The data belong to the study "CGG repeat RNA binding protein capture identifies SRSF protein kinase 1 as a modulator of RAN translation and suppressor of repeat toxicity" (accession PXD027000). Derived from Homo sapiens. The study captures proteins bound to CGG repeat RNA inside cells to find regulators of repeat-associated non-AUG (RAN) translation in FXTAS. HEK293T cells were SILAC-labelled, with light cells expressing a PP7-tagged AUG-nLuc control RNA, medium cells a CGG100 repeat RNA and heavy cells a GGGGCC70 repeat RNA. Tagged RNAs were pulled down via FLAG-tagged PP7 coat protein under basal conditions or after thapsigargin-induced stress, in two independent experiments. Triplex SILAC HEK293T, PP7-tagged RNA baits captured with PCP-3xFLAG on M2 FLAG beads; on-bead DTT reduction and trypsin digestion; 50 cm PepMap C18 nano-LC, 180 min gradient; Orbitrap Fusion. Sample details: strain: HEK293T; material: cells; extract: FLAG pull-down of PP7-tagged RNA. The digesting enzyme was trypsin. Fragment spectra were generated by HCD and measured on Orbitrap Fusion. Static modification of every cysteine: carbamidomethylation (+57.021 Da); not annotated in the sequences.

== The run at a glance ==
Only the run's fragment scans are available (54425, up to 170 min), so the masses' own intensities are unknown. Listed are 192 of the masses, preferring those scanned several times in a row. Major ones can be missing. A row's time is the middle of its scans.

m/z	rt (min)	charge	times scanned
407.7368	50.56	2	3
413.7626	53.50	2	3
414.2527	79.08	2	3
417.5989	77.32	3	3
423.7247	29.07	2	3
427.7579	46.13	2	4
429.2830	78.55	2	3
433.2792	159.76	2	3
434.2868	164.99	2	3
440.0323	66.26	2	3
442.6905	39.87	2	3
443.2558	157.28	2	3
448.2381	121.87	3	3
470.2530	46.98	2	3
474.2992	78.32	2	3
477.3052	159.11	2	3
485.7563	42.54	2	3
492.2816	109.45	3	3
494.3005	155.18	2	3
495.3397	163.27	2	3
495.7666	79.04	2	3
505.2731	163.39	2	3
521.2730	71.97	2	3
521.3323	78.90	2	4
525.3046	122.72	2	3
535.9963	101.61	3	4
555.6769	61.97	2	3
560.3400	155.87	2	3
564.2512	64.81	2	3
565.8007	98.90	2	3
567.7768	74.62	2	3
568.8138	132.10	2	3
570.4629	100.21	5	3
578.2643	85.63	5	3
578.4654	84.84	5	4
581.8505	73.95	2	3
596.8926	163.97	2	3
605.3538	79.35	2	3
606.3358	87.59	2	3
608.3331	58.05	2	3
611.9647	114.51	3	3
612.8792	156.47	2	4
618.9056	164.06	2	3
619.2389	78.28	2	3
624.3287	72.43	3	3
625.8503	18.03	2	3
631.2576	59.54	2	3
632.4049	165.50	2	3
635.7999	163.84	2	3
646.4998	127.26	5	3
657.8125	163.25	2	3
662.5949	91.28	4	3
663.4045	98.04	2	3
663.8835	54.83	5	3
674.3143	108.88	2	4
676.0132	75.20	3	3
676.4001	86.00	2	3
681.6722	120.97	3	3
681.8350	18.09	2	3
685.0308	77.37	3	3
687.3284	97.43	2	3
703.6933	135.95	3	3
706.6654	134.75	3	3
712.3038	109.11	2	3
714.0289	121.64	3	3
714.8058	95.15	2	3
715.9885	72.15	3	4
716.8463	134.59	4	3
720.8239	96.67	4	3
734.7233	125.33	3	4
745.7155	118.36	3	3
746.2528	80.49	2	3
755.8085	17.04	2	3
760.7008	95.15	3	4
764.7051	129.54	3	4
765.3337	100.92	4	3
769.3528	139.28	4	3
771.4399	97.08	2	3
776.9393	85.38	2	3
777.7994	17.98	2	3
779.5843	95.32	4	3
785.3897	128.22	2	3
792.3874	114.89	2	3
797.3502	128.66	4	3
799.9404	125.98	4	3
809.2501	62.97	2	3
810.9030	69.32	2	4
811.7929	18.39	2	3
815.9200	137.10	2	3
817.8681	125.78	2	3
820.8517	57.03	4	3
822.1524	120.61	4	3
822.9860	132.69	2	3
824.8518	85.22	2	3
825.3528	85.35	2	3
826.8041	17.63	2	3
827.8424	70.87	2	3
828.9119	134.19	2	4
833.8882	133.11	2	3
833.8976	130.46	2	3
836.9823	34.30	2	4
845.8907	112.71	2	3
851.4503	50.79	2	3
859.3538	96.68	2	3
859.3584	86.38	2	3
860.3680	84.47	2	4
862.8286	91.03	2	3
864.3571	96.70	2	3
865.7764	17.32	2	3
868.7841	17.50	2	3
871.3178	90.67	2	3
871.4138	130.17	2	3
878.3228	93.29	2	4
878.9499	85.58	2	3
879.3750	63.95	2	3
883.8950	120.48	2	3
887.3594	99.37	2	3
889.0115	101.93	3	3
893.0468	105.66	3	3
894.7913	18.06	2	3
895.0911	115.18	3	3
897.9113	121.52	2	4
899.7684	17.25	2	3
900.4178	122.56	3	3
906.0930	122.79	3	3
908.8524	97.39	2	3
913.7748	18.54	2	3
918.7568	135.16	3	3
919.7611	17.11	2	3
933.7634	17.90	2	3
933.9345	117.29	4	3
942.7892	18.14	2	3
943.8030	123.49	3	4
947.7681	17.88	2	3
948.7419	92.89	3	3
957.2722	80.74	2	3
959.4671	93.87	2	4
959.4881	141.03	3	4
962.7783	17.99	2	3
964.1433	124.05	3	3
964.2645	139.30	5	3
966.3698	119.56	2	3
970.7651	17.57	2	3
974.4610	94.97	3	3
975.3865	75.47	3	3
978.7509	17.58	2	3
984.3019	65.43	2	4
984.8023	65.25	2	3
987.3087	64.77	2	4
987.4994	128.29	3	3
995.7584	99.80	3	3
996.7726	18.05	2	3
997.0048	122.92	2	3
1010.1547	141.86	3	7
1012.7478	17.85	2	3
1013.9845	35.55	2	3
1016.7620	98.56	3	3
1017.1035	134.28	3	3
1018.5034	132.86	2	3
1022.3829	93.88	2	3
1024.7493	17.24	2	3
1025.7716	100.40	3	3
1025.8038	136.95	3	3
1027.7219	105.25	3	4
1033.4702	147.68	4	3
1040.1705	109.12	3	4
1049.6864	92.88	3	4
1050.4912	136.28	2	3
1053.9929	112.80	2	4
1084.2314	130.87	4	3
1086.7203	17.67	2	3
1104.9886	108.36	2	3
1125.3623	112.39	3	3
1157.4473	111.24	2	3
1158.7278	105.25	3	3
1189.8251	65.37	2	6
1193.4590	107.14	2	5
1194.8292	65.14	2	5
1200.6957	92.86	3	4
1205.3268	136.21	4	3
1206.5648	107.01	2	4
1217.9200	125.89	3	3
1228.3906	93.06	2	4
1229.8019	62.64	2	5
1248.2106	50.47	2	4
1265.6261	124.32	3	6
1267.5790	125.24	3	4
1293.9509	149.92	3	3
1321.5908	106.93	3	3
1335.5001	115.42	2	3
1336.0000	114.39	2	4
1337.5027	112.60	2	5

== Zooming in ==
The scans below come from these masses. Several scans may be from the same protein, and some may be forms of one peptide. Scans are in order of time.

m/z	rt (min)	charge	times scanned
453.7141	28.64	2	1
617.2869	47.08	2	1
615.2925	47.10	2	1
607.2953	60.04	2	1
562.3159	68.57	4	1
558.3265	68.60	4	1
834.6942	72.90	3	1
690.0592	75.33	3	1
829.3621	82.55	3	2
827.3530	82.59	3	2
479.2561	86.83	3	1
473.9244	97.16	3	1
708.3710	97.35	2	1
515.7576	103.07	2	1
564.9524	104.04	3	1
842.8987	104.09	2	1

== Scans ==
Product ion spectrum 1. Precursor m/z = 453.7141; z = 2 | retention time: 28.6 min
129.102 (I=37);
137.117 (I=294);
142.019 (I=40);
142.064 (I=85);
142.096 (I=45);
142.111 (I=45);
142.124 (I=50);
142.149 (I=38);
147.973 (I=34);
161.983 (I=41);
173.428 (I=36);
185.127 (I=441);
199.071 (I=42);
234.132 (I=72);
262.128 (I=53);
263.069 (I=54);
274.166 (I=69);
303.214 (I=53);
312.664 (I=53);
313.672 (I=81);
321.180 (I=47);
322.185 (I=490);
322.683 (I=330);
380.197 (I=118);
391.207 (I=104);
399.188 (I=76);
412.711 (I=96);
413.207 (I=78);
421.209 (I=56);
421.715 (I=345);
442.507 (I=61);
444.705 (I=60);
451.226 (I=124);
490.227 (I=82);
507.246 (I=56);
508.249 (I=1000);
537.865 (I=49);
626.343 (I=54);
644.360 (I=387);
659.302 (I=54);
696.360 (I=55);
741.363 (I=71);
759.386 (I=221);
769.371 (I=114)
Ion assignments: y(1) +R[+10.0083] 185.127 | y(2) +H 322.185 | y(3) +E 451.226 | y(4) +G 508.249 | y(5) +K[+8.0142] 644.360 | y(5)(2+) 322.683 | y(6) +D 759.386 | y(6)(2+) 380.197 | b(2) +M[+15.9949]D 263.069 | y(5)-H2O 626.343 | b(2)-CH4SO 199.071 | precursor-CH4SO(2+) 421.715 | precursor-H2O(2+) 444.705
Best hit: M[+15.9949]DK[+8.0142]GEHR[+10.0083] - firm
Protein: RNA-binding protein EWS (EWSR1, Q01844)

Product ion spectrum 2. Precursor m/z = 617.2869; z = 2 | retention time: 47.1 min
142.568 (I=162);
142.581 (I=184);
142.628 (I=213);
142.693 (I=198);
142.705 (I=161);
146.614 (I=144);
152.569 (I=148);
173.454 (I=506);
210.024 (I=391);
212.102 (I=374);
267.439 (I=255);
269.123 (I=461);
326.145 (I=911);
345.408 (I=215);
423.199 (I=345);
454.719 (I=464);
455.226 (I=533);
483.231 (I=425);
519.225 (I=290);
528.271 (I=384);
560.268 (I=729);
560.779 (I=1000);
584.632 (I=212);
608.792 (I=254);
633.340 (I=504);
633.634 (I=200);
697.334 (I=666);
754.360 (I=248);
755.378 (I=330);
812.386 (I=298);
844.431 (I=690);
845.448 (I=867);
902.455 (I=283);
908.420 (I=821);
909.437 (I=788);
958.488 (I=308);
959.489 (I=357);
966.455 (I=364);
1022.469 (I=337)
Ion assignments: y(7) 697.334 | y(8) +G 754.360 | y(10) +PG 908.420 | y(10)(2+) 454.719 | y(11)(2+) +G 483.231 | y(12) +G 1022.469 | y(13)(2+) +P 560.268 | b(3) +GGP 212.102 | b(4) +G 269.123 | b(5) +G 326.145 | b(6) +P 423.199 | y(10)-CH4SO 844.431 | b(8)-H2O 519.225
Best hit: GGPGGPGGPGGPM[+15.9949]GR[+10.0083] - tentative; or GGPGGPGGP[+15.9949]GGPMGR[+10.0083] - speculative
Protein: RNA-binding protein EWS (EWSR1, Q01844)

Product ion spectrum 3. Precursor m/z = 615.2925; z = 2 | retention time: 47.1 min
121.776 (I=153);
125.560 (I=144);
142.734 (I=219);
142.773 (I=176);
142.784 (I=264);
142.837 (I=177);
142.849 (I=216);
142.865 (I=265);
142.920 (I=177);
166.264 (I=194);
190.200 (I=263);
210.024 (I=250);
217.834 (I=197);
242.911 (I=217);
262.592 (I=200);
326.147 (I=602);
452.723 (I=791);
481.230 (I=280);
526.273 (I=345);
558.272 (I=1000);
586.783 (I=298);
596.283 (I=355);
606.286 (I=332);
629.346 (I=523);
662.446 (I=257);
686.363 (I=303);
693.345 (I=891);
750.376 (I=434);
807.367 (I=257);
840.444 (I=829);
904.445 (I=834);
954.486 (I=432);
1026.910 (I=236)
Ion assignments: y(7) 693.345 | y(8) +G 750.376 | y(10) +PG 904.445 | y(10)(2+) 452.723 | y(11)(2+) +G 481.230 | y(13)(2+) +PG 558.272 | y(14)(2+) +G 586.783 | b(5) 326.147 | y(7)-CH4SO 629.346 | y(10)-CH4SO 840.444 | y(12)-CH4SO 954.486 | y(13)-CH4SO(2+) 526.273 | precursor-H2O(2+) 606.286
Best hit: GGPGGPGGPGGPM[+15.9949]GR[+6.0201] - fair; or GGPGGPGGP[+15.9949]GGPMGR[+6.0201] - speculative
Protein: RNA-binding protein EWS (EWSR1, Q01844)

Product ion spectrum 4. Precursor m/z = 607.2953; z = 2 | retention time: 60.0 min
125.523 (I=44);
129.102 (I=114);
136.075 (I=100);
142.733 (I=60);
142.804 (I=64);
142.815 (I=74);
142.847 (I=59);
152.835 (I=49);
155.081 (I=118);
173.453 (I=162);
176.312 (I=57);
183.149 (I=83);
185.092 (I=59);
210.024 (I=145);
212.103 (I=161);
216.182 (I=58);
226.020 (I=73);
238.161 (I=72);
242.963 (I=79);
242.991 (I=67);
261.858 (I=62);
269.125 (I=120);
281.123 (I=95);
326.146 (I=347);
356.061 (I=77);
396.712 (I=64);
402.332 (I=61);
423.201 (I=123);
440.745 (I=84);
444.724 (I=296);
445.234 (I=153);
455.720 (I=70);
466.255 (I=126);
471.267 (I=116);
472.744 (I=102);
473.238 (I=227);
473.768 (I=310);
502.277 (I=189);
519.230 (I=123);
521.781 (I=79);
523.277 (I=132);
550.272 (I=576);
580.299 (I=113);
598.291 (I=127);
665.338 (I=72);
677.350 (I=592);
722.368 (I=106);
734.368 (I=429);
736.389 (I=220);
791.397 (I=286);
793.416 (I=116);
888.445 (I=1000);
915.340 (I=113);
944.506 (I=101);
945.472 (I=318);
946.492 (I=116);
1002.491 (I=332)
Ion assignments: y(2) +GR[+6.0201] 238.161 | y(4) +PM 466.255 | y(5) +G 523.277 | y(6) +G 580.299 | y(7) +P 677.350 | y(8) +G 734.368 | y(9) +G 791.397 | y(10) +P 888.445 | y(10)(2+) 444.724 | y(11) +G 945.472 | y(11)(2+) 473.238 | y(12) +G 1002.491 | y(13)(2+) +P 550.272 | b(3) +GGP 212.103 | b(4) +G 269.125 | b(5) +G 326.146 | b(6) +P 423.201 | b(8)-H2O 519.230 | precursor-H2O(2+) 598.291 | internal GP 155.081
Best hit: GGPGGPGGPGGPMGR[+6.0201] - firm
Protein: RNA-binding protein EWS (EWSR1, Q01844)

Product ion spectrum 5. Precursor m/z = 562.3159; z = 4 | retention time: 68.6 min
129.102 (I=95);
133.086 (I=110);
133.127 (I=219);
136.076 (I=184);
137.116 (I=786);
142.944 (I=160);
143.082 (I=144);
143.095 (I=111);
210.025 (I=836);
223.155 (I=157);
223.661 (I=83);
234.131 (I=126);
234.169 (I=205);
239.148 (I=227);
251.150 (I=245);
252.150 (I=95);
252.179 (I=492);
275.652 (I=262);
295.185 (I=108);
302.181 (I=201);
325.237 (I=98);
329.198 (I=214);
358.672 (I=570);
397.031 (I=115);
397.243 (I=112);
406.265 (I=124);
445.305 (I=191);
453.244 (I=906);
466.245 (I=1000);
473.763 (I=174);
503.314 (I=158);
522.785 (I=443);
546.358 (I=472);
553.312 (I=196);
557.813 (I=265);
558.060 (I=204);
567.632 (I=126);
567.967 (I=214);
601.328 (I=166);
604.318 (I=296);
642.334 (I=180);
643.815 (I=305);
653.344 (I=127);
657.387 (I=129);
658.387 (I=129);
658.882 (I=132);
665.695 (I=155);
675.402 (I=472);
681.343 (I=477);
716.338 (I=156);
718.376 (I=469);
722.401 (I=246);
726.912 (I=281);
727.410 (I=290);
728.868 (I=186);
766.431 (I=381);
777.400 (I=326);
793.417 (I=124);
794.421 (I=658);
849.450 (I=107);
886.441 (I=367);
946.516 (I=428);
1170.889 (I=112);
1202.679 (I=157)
Ion assignments: y(2) +PK[+8.0142] 252.179 | y(4) +GK[+8.0142] 445.305 | y(4)(2+) 223.155 | y(5) +T 546.358 | y(6) +E 675.402 | y(7)(2+) +K[+8.0142] 406.265 | y(10) +YLD 1202.679 | y(11)(2+) +I 658.387 | y(12)(2+) +H 726.912 | b(4) 453.244 | b(5)(2+) +P 275.652 | b(6) +M 681.343 | b(7) +I 794.421 | b(8)(2+) +H 466.245 | b(9)(2+) +I 522.785 | b(10)(2+) +Y 604.318 | b(12)(2+) +LD 718.376 | b(14)(3+) +K[+8.0142]E 567.632 | b(15)(3+) +T 601.328 | b(17)(3+) +GK[+8.0142] 665.695 | y(1)-H2O 137.116 | y(2)-H2O 234.169 | y(6)-H2O 657.387 | y(6)-H2O(2+) 329.198 | b(7)-NH3 777.400 | a(6) 653.344 | a(7) 766.431 | precursor-H2O(4+) 557.813 | precursor-NH3(4+) 558.060 | internal IH 251.150 | internal TGK[+8.0142] 295.185 | Y immonium 136.076 | b(14)(3+) iso1 567.967 | y(12)(2+) iso1 727.410
Best hit: R[+10.0083]TGQPMIHIYLDK[+8.0142]ETGK[+8.0142]PK[+8.0142] - firm
Protein: RNA-binding protein EWS (EWSR1, Q01844)

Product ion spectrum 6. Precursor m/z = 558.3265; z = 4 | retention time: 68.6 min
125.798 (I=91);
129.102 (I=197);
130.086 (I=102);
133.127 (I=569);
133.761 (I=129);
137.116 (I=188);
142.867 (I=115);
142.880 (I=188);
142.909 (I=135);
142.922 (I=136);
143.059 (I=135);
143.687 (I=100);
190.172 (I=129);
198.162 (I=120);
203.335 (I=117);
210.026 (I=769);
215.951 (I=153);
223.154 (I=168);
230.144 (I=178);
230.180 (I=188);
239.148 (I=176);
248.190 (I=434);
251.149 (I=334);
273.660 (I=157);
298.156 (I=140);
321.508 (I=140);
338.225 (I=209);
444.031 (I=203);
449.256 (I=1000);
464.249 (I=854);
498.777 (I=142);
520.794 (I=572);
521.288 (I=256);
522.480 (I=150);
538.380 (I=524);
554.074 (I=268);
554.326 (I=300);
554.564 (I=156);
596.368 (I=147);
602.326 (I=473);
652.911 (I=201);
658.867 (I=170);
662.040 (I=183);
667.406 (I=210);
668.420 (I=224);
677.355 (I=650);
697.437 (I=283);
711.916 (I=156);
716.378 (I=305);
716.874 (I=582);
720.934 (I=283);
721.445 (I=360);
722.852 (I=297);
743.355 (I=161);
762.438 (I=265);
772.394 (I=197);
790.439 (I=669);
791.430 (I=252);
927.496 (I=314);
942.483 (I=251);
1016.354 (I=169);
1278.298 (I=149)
Ion assignments: y(2) +PK[+4.0251] 248.190 | y(5) +TGK[+4.0251] 538.380 | y(12)(2+) 720.934 | b(4) 449.256 | b(5)(2+) +P 273.660 | b(6) +M 677.355 | b(7) +I 790.439 | b(8) +H 927.496 | b(8)(2+) 464.249 | b(9)(2+) +I 520.794 | b(10)(2+) +Y 602.326 | b(11)(2+) +L 658.867 | b(12)(2+) +D 716.378 | y(1)-H2O 133.127 | y(2)-H2O 230.180 | a(7) 762.438 | precursor-NH3(4+) 554.074 | internal IH 251.149 | precursor-NH3(4+) iso1 554.326
Best hit: R[+6.0201]TGQPMIHIYLDK[+4.0251]ETGK[+4.0251]PK[+4.0251] - firm
Protein: RNA-binding protein EWS (EWSR1, Q01844)

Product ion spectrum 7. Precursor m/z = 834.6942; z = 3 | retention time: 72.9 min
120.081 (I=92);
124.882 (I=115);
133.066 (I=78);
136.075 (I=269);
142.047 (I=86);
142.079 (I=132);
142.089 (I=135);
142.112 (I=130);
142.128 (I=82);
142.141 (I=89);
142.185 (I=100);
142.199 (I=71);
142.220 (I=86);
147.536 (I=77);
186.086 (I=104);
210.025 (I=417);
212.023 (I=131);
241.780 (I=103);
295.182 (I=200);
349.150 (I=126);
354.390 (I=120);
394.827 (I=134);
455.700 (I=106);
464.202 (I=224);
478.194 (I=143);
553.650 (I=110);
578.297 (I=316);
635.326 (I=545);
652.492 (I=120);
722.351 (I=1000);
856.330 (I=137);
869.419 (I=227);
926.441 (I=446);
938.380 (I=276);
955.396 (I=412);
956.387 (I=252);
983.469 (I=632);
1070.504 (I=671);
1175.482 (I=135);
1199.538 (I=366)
Ion assignments: y(2) +NR[+6.0201] 295.182 | y(5) +PGE 578.297 | y(6) +G 635.326 | y(7) +S 722.351 | y(8) +F 869.419 | y(9) +G 926.441 | y(10) +G 983.469 | y(11) +S 1070.504 | y(12) +E 1199.538 | b(8) 856.330 | b(9) +V 955.396 | b(9)(2+) 478.194 | b(11) +YG 1175.482 | b(9)-NH3 938.380 | internal GQ 186.086 | internal YGQ 349.150 | F immonium 120.081 | Y immonium 136.075
Best hit: QDHPSSM[+15.9949]GVYGQESGGFSGPGENR[+6.0201] - good; or QDH[+15.9949]PSSMGVYGQESGGFSGPGENR[+6.0201] - speculative
Protein: RNA-binding protein EWS (EWSR1, Q01844)

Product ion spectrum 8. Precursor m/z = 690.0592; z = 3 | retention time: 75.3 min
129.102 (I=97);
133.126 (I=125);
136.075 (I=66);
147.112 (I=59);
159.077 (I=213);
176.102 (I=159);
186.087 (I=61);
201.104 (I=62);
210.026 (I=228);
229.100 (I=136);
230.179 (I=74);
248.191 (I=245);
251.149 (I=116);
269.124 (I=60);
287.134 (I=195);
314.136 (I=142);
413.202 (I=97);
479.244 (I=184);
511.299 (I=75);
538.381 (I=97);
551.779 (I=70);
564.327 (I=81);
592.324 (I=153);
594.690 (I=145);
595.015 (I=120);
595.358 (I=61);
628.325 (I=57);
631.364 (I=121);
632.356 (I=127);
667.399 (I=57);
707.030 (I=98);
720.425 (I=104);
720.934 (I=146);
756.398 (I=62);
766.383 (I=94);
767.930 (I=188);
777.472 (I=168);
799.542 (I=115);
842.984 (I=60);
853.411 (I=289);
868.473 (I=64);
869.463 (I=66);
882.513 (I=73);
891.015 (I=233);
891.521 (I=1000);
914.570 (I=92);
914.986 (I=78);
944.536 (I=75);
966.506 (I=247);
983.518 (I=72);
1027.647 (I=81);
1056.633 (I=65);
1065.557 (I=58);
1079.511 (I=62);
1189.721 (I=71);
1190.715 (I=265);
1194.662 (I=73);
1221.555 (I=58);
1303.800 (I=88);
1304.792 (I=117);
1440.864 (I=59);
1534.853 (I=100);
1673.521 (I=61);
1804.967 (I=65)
Against scan 6, this peptide measures about 162.12 Da lighter. Shared peaks include that scan's y(2), y(5) and y(12)(2+). Shifted by that mass: that scan's b(4) to 287.134 (b(3) here).
Ion assignments: y(2) +PK[+4.0251] 248.191 | y(5) +TGK[+4.0251] 538.381 | y(7) +K[+4.0251]E 799.542 | y(8) +D 914.570 | y(9) +L 1027.647 | y(10) +Y 1190.715 | y(11) +I 1303.800 | y(12) +H 1440.864 | y(12)(2+) 720.934 | y(13)(2+) +I 777.472 | y(15)(2+) +PM 891.521 | b(2) +TG 159.077 | b(3) +Q 287.134 | y(1)-H2O 133.126 | y(2)-H2O 230.179 | y(15)-H2O(2+) 882.513 | b(3)-H2O 269.124 | internal PMIH 479.244 | internal PMIHI 592.324 | Y immonium 136.075 | y(11) iso1 1304.792
Best hit: TGQPMIHIYLDK[+4.0251]ETGK[+4.0251]PK[+4.0251] - firm
Protein: RNA-binding protein EWS (EWSR1, Q01844)

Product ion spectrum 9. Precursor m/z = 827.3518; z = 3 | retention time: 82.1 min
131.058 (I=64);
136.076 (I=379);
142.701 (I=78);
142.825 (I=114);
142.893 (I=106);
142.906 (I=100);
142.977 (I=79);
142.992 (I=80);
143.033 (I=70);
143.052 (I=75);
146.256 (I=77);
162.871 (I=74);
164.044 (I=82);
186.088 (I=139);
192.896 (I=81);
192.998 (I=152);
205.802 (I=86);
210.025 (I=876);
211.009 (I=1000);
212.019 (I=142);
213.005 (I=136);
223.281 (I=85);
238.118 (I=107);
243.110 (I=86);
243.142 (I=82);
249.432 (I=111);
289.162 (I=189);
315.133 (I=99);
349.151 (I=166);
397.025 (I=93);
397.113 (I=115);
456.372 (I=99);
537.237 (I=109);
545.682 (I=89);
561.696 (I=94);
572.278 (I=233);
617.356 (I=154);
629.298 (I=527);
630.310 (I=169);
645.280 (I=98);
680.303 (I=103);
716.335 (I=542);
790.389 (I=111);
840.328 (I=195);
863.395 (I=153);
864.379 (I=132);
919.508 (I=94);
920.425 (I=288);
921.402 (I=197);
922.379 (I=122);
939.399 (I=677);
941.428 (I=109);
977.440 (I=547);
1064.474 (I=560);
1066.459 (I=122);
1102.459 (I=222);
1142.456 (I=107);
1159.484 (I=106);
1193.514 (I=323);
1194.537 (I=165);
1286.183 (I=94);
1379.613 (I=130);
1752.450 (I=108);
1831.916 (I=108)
Ion assignments: y(2) +NR 289.162 | y(4)(2+) +GE 238.118 | y(5) +P 572.278 | y(6) +G 629.298 | y(7) +S 716.335 | y(8) +F 863.395 | y(9) +G 920.425 | y(10) +G 977.440 | y(11) +S 1064.474 | y(12) +E 1193.514 | b(8) 840.328 | b(9) +V 939.399 | b(10) +Y 1102.459 | b(11) +G 1159.484 | b(9)-NH3 922.379 | b(11)-NH3 1142.456 | internal GQ 186.088 | internal YGQ 349.151 | Y immonium 136.076
Best hit: QDHPSSMGVYGQESGGFSGPGENR - firm
Protein: RNA-binding protein EWS (EWSR1, Q01844)

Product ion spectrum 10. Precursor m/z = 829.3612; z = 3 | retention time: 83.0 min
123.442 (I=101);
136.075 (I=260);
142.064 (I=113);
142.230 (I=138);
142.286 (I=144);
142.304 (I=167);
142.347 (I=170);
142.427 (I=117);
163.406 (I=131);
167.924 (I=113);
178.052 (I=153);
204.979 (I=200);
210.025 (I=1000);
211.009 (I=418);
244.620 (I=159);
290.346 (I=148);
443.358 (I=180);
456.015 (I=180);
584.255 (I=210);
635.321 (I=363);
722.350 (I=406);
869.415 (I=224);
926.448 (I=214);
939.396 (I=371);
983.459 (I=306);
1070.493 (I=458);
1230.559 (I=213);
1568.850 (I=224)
Relative to scan 9, the neutral mass is about 6.03 Da heavier. The peaks in common include scan 9's b(9). Moved by the same mass: that scan's y(6) to 635.321, y(7) to 722.350, y(8) to 869.415, y(9) to 926.448, y(10) to 983.459.
Ion assignments: y(6) 635.321 | y(7) +S 722.350 | y(8) +F 869.415 | y(9) +G 926.448 | y(10) +G 983.459 | y(11) +S 1070.493 | b(9) 939.396 | Y immonium 136.075
Best hit: QDHPSSMGVYGQESGGFSGPGENR[+6.0201] - good
Protein: RNA-binding protein EWS (EWSR1, Q01844)

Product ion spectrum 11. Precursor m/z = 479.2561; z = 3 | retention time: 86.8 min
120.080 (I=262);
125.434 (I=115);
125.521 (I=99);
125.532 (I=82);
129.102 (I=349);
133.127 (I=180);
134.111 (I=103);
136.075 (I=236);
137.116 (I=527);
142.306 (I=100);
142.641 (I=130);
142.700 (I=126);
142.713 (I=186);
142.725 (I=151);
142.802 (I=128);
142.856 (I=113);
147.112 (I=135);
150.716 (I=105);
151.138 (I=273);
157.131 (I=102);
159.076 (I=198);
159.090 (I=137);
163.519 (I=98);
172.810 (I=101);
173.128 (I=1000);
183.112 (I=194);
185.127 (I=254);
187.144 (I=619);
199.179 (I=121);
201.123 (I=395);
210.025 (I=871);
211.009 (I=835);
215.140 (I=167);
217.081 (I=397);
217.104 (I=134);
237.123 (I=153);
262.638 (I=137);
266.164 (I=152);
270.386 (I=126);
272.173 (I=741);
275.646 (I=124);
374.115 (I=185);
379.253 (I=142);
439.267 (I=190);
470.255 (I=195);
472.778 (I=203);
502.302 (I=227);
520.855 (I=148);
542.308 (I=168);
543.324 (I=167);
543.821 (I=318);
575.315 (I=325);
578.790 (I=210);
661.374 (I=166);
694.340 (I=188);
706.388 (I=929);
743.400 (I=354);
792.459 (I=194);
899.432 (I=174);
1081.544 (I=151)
Ion assignments: y(1) +K[+4.0251] 151.138 | y(2) +D 266.164 | y(3) +L 379.253 | y(4) +Y 542.308 | y(6) +HI 792.459 | y(9)(2+) +PM[+15.9949]I 575.315 | b(2) +TG 159.076 | y(1)-H2O 133.127 | y(1)-NH3 134.111 | Y immonium 136.075
Best hit: TGQPM[+15.9949]IHIYLDK[+4.0251] - good
Protein: RNA-binding protein EWS (EWSR1, Q01844)

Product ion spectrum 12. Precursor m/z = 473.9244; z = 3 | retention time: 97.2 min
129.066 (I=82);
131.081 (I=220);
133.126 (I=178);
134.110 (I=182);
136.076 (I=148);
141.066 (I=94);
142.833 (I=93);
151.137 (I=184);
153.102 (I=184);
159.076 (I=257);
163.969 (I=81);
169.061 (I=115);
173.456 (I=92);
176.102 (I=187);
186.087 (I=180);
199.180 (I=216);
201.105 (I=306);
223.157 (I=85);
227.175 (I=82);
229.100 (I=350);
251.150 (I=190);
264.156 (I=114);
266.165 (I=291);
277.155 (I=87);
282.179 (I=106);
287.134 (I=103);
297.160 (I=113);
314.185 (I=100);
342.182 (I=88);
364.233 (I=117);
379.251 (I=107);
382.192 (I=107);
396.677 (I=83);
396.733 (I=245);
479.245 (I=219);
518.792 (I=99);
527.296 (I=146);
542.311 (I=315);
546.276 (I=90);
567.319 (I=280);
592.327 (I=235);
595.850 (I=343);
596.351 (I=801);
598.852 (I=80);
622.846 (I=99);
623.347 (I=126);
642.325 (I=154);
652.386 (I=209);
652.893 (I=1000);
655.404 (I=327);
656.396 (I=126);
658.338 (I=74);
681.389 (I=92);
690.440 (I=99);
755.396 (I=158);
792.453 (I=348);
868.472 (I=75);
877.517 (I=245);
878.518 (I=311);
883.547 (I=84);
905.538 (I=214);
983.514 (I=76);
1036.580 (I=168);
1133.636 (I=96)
Relative to scan 11, the neutral mass is about 16.00 Da lighter. The peaks in common include that scan's b(2), y(1), y(2), y(3), y(4) and y(6). Shifted by that mass, divided by the ion's charge: that scan's y(9)(2+) to 567.319.
Ion assignments: y(1) +K[+4.0251] 151.137 | y(2) +D 266.165 | y(3) +L 379.251 | y(4) +Y 542.311 | y(5) +I 655.404 | y(6) +H 792.453 | y(6)(2+) 396.733 | y(7) +I 905.538 | y(8) +M 1036.580 | y(8)(2+) 518.792 | y(9) +P 1133.636 | y(9)(2+) 567.319 | b(2) +TG 159.076 | b(3) +Q 287.134 | y(1)-H2O 133.126 | y(1)-NH3 134.110 | b(2)-H2O 141.066 | a(2) 131.081 | internal PMI 342.182 | internal IHI 364.233 | internal MIH 382.192 | internal PMIH 479.245 | internal IHIY 527.296 | internal PMIHI 592.327 | Y immonium 136.076
Best hit: TGQPMIHIYLDK[+4.0251] - firm
Protein: RNA-binding protein EWS (EWSR1, Q01844)

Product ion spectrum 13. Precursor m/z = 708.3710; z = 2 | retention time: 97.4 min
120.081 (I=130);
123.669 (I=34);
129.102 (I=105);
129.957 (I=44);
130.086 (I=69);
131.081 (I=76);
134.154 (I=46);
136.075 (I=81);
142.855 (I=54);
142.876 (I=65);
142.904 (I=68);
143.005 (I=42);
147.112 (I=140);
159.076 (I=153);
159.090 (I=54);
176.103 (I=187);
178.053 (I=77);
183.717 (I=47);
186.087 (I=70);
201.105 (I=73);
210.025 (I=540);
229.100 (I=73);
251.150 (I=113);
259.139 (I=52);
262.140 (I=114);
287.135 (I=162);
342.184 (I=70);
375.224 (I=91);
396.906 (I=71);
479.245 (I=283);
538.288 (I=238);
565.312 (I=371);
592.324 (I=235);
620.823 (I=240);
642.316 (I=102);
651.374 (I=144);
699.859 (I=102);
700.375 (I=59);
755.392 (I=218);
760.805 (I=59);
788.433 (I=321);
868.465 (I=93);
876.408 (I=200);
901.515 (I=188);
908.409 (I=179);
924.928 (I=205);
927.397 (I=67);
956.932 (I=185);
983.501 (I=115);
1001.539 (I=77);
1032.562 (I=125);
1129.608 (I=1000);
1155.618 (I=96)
Compared with scan 12, the neutral mass is about 4.02 Da lighter. Recurring here: that scan's b(2) and b(3). Moved by the same mass: that scan's y(1) to 147.112, y(2) to 262.140, y(3) to 375.224, y(4) to 538.288, y(5) to 651.374.
Ion assignments: y(1) +K 147.112 | y(2) +D 262.140 | y(3) +L 375.224 | y(4) +Y 538.288 | y(5) +I 651.374 | y(6) +H 788.433 | y(7) +I 901.515 | y(8) +M 1032.562 | y(9) +P 1129.608 | y(9)(2+) 565.312 | b(2) +TG 159.076 | b(3) +Q 287.135 | y(1)-H2O 129.102 | y(1)-NH3 130.086 | y(10)-NH3(2+) 620.823 | a(2) 131.081 | a(3) 259.139 | precursor-NH3(2+) 699.859 | internal GQ 186.087 | internal PM-CO 201.105 | internal PM 229.100 | internal IH 251.150 | internal PMI 342.184 | internal PMIH 479.245 | internal PMIHI 592.324 | internal PMIHIY 755.392 | Y immonium 136.075
Best hit: TGQPMIHIYLDK - firm
Protein: RNA-binding protein EWS (EWSR1, Q01844)

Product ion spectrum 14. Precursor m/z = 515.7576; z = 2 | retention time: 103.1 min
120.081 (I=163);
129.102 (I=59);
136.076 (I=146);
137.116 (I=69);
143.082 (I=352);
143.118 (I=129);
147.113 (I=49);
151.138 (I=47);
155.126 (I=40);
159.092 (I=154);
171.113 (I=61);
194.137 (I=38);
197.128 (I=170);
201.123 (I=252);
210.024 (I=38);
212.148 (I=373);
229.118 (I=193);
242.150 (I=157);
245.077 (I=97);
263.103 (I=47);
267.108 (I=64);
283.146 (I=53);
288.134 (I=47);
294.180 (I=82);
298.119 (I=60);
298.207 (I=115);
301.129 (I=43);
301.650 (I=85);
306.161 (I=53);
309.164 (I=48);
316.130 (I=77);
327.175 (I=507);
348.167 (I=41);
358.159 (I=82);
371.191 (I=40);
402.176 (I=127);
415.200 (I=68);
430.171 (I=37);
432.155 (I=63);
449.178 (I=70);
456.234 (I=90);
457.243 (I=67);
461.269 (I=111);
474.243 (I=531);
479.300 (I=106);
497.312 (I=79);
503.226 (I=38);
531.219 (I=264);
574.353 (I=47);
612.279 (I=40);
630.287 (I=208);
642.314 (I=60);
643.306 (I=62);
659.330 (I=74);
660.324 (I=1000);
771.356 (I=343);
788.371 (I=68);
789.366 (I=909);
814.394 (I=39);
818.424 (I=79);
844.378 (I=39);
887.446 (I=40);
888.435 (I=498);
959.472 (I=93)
Ion assignments: y(1) +K[+8.0142] 155.126 | y(2) +G 212.148 | y(3) +D 327.175 | y(4) +F 474.243 | y(5) +W 660.324 | y(6) +E 789.366 | y(7) +V 888.435 | y(8) +A 959.472 | b(2) +AA 143.082 | b(3) +V 242.150 | b(4) +E 371.191 | y(1)-H2O 137.116 | y(2)-H2O 194.137 | y(3)-H2O 309.164 | y(4)-H2O 456.234 | y(5)-H2O 642.314 | y(6)-H2O 771.356 | internal AV-CO 143.118 | internal AV 171.113 | internal VE-CO 201.123 | internal VE 229.118 | internal FD 263.103 | internal EW-CO 288.134 | internal EW-H2O 298.119 | internal EW 316.130 | internal VEW 415.200 | internal WFD 449.178 | F immonium 120.081 | W immonium 159.092
Best hit: AAVEWFDGK[+8.0142] - firm
Protein: RNA-binding protein EWS (EWSR1, Q01844)

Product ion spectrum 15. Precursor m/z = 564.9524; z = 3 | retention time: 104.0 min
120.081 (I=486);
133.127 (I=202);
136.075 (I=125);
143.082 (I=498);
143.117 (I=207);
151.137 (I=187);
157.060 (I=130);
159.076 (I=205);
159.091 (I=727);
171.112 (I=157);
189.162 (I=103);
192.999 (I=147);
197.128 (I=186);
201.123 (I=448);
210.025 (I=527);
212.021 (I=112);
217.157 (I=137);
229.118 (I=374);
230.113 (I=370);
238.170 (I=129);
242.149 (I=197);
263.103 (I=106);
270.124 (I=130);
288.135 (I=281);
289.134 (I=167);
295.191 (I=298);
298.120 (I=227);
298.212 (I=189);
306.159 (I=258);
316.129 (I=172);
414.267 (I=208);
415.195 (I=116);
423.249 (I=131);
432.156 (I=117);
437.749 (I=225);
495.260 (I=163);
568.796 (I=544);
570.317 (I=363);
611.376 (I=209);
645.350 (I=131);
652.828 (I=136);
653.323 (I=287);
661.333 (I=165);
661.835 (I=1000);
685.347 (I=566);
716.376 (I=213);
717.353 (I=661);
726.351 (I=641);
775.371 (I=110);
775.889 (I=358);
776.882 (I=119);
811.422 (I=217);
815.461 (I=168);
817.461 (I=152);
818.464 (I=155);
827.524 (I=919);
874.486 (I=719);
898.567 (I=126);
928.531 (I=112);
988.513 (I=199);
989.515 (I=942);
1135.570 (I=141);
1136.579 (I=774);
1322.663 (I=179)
Against scan 14, the neutral mass is about 662.33 Da heavier. Recurring here: that scan's b(2) and b(3). Shifted by that mass: scan 14's y(1) to 817.461 (y(7) here), y(2) to 874.486 (y(8) here), y(3) to 989.515 (y(9) here), y(4) to 1136.579 (y(10) here), y(5) to 1322.663 (y(11) here).
Ion assignments: y(1) +K[+4.0251] 151.137 | y(2) +S 238.170 | y(3) +G 295.191 | y(4) +Q 423.249 | y(5) +F 570.317 | y(6) +D 685.347 | y(7) +K[+4.0251] 817.461 | y(8) +G 874.486 | y(8)(2+) 437.749 | y(9) +D 989.515 | y(9)(2+) 495.260 | y(10) +F 1136.579 | y(10)(2+) 568.796 | y(11) +W 1322.663 | y(11)(2+) 661.835 | y(12)(2+) +E 726.351 | y(13)(2+) +V 775.889 | b(2) +AA 143.082 | b(3) +V 242.149 | y(1)-H2O 133.127 | y(11)-H2O(2+) 652.828 | y(11)-NH3(2+) 653.323 | y(12)-H2O(2+) 717.353 | internal AV-CO 143.117 | internal AV 171.112 | internal VE-CO 201.123 | internal VE 229.118 | internal FD 263.103 | internal EW-CO 288.135 | internal EW-H2O 298.120 | internal EW 316.129 | internal VEW 415.195 | F immonium 120.081 | W immonium 159.091 | y(7) iso1 818.464
Best hit: AAVEWFDGK[+4.0251]DFQGSK[+4.0251] - firm
Protein: RNA-binding protein EWS (EWSR1, Q01844)

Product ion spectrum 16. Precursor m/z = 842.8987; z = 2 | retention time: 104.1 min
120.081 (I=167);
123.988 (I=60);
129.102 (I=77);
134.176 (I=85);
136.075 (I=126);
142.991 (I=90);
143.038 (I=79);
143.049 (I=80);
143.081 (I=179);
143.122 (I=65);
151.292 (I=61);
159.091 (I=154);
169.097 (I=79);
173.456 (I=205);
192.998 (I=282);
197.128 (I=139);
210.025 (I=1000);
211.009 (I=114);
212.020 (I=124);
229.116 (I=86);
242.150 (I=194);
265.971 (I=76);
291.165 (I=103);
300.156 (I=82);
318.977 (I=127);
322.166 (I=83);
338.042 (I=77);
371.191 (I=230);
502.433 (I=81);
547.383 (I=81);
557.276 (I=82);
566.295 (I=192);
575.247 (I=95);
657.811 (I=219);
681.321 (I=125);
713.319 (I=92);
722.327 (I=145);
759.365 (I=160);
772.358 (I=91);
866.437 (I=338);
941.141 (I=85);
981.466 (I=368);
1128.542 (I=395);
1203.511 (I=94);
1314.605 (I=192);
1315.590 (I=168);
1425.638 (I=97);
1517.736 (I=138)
Compared with scan 15, the neutral mass is about 8.05 Da lighter. The peaks in common include that scan's b(2) and b(3). Moved by the same mass, divided by the ion's charge: scan 15's y(8) to 866.437, y(9) to 981.466, y(10) to 1128.542, y(11) to 1314.605, y(11)(2+) to 657.811.
Ion assignments: y(3) +GSK 291.165 | y(5) +FQ 566.295 | y(6) +D 681.321 | y(8) +GK 866.437 | y(9) +D 981.466 | y(10) +F 1128.542 | y(11) +W 1314.605 | y(11)(2+) 657.811 | y(12)(2+) +E 722.327 | b(2) +AA 143.081 | b(3) +V 242.150 | b(4) +E 371.191 | b(5) +W 557.276 | y(1)-H2O 129.102 | y(12)-H2O 1425.638 | y(12)-H2O(2+) 713.319 | internal VE 229.116 | internal AVE 300.156 | F immonium 120.081 | W immonium 159.091
Best hit: AAVEWFDGKDFQGSK - firm
Protein: RNA-binding protein EWS (EWSR1, Q01844)

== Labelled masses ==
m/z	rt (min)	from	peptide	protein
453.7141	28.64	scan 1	M[+15.9949]DK[+8.0142]GEHR[+10.0083]	EWSR1
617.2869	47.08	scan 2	GGPGGPGGPGGPM[+15.9949]GR[+10.0083] (site uncertain)	EWSR1
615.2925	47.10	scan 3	GGPGGPGGPGGPM[+15.9949]GR[+6.0201] (site uncertain)	EWSR1
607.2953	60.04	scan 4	GGPGGPGGPGGPMGR[+6.0201]	EWSR1
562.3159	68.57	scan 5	R[+10.0083]TGQPMIHIYLDK[+8.0142]ETGK[+8.0142]PK[+8.0142]	EWSR1
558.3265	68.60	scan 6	R[+6.0201]TGQPMIHIYLDK[+4.0251]ETGK[+4.0251]PK[+4.0251]	EWSR1
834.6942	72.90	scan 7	QDHPSSM[+15.9949]GVYGQESGGFSGPGENR[+6.0201] (site uncertain)	EWSR1
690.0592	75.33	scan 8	TGQPMIHIYLDK[+4.0251]ETGK[+4.0251]PK[+4.0251]	EWSR1
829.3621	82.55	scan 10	QDHPSSMGVYGQESGGFSGPGENR[+6.0201]	EWSR1
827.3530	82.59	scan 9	QDHPSSMGVYGQESGGFSGPGENR	EWSR1
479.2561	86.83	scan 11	TGQPM[+15.9949]IHIYLDK[+4.0251]	EWSR1
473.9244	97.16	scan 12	TGQPMIHIYLDK[+4.0251]	EWSR1
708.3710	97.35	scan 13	TGQPMIHIYLDK	EWSR1
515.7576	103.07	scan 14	AAVEWFDGK[+8.0142]	EWSR1
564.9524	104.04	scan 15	AAVEWFDGK[+4.0251]DFQGSK[+4.0251]	EWSR1
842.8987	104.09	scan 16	AAVEWFDGKDFQGSK	EWSR1

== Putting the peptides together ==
- Scans 1, 2, 3, 4, 5, 6, 7, 8, 9, 10, 11, 12, 13, 14, 15 and 16: 8 peptides of RNA-binding protein EWS (EWSR1, Q01844). These scans cover residues 269-292, 392-410, 425-439, 472-486 and 642-648 of its 656 residues.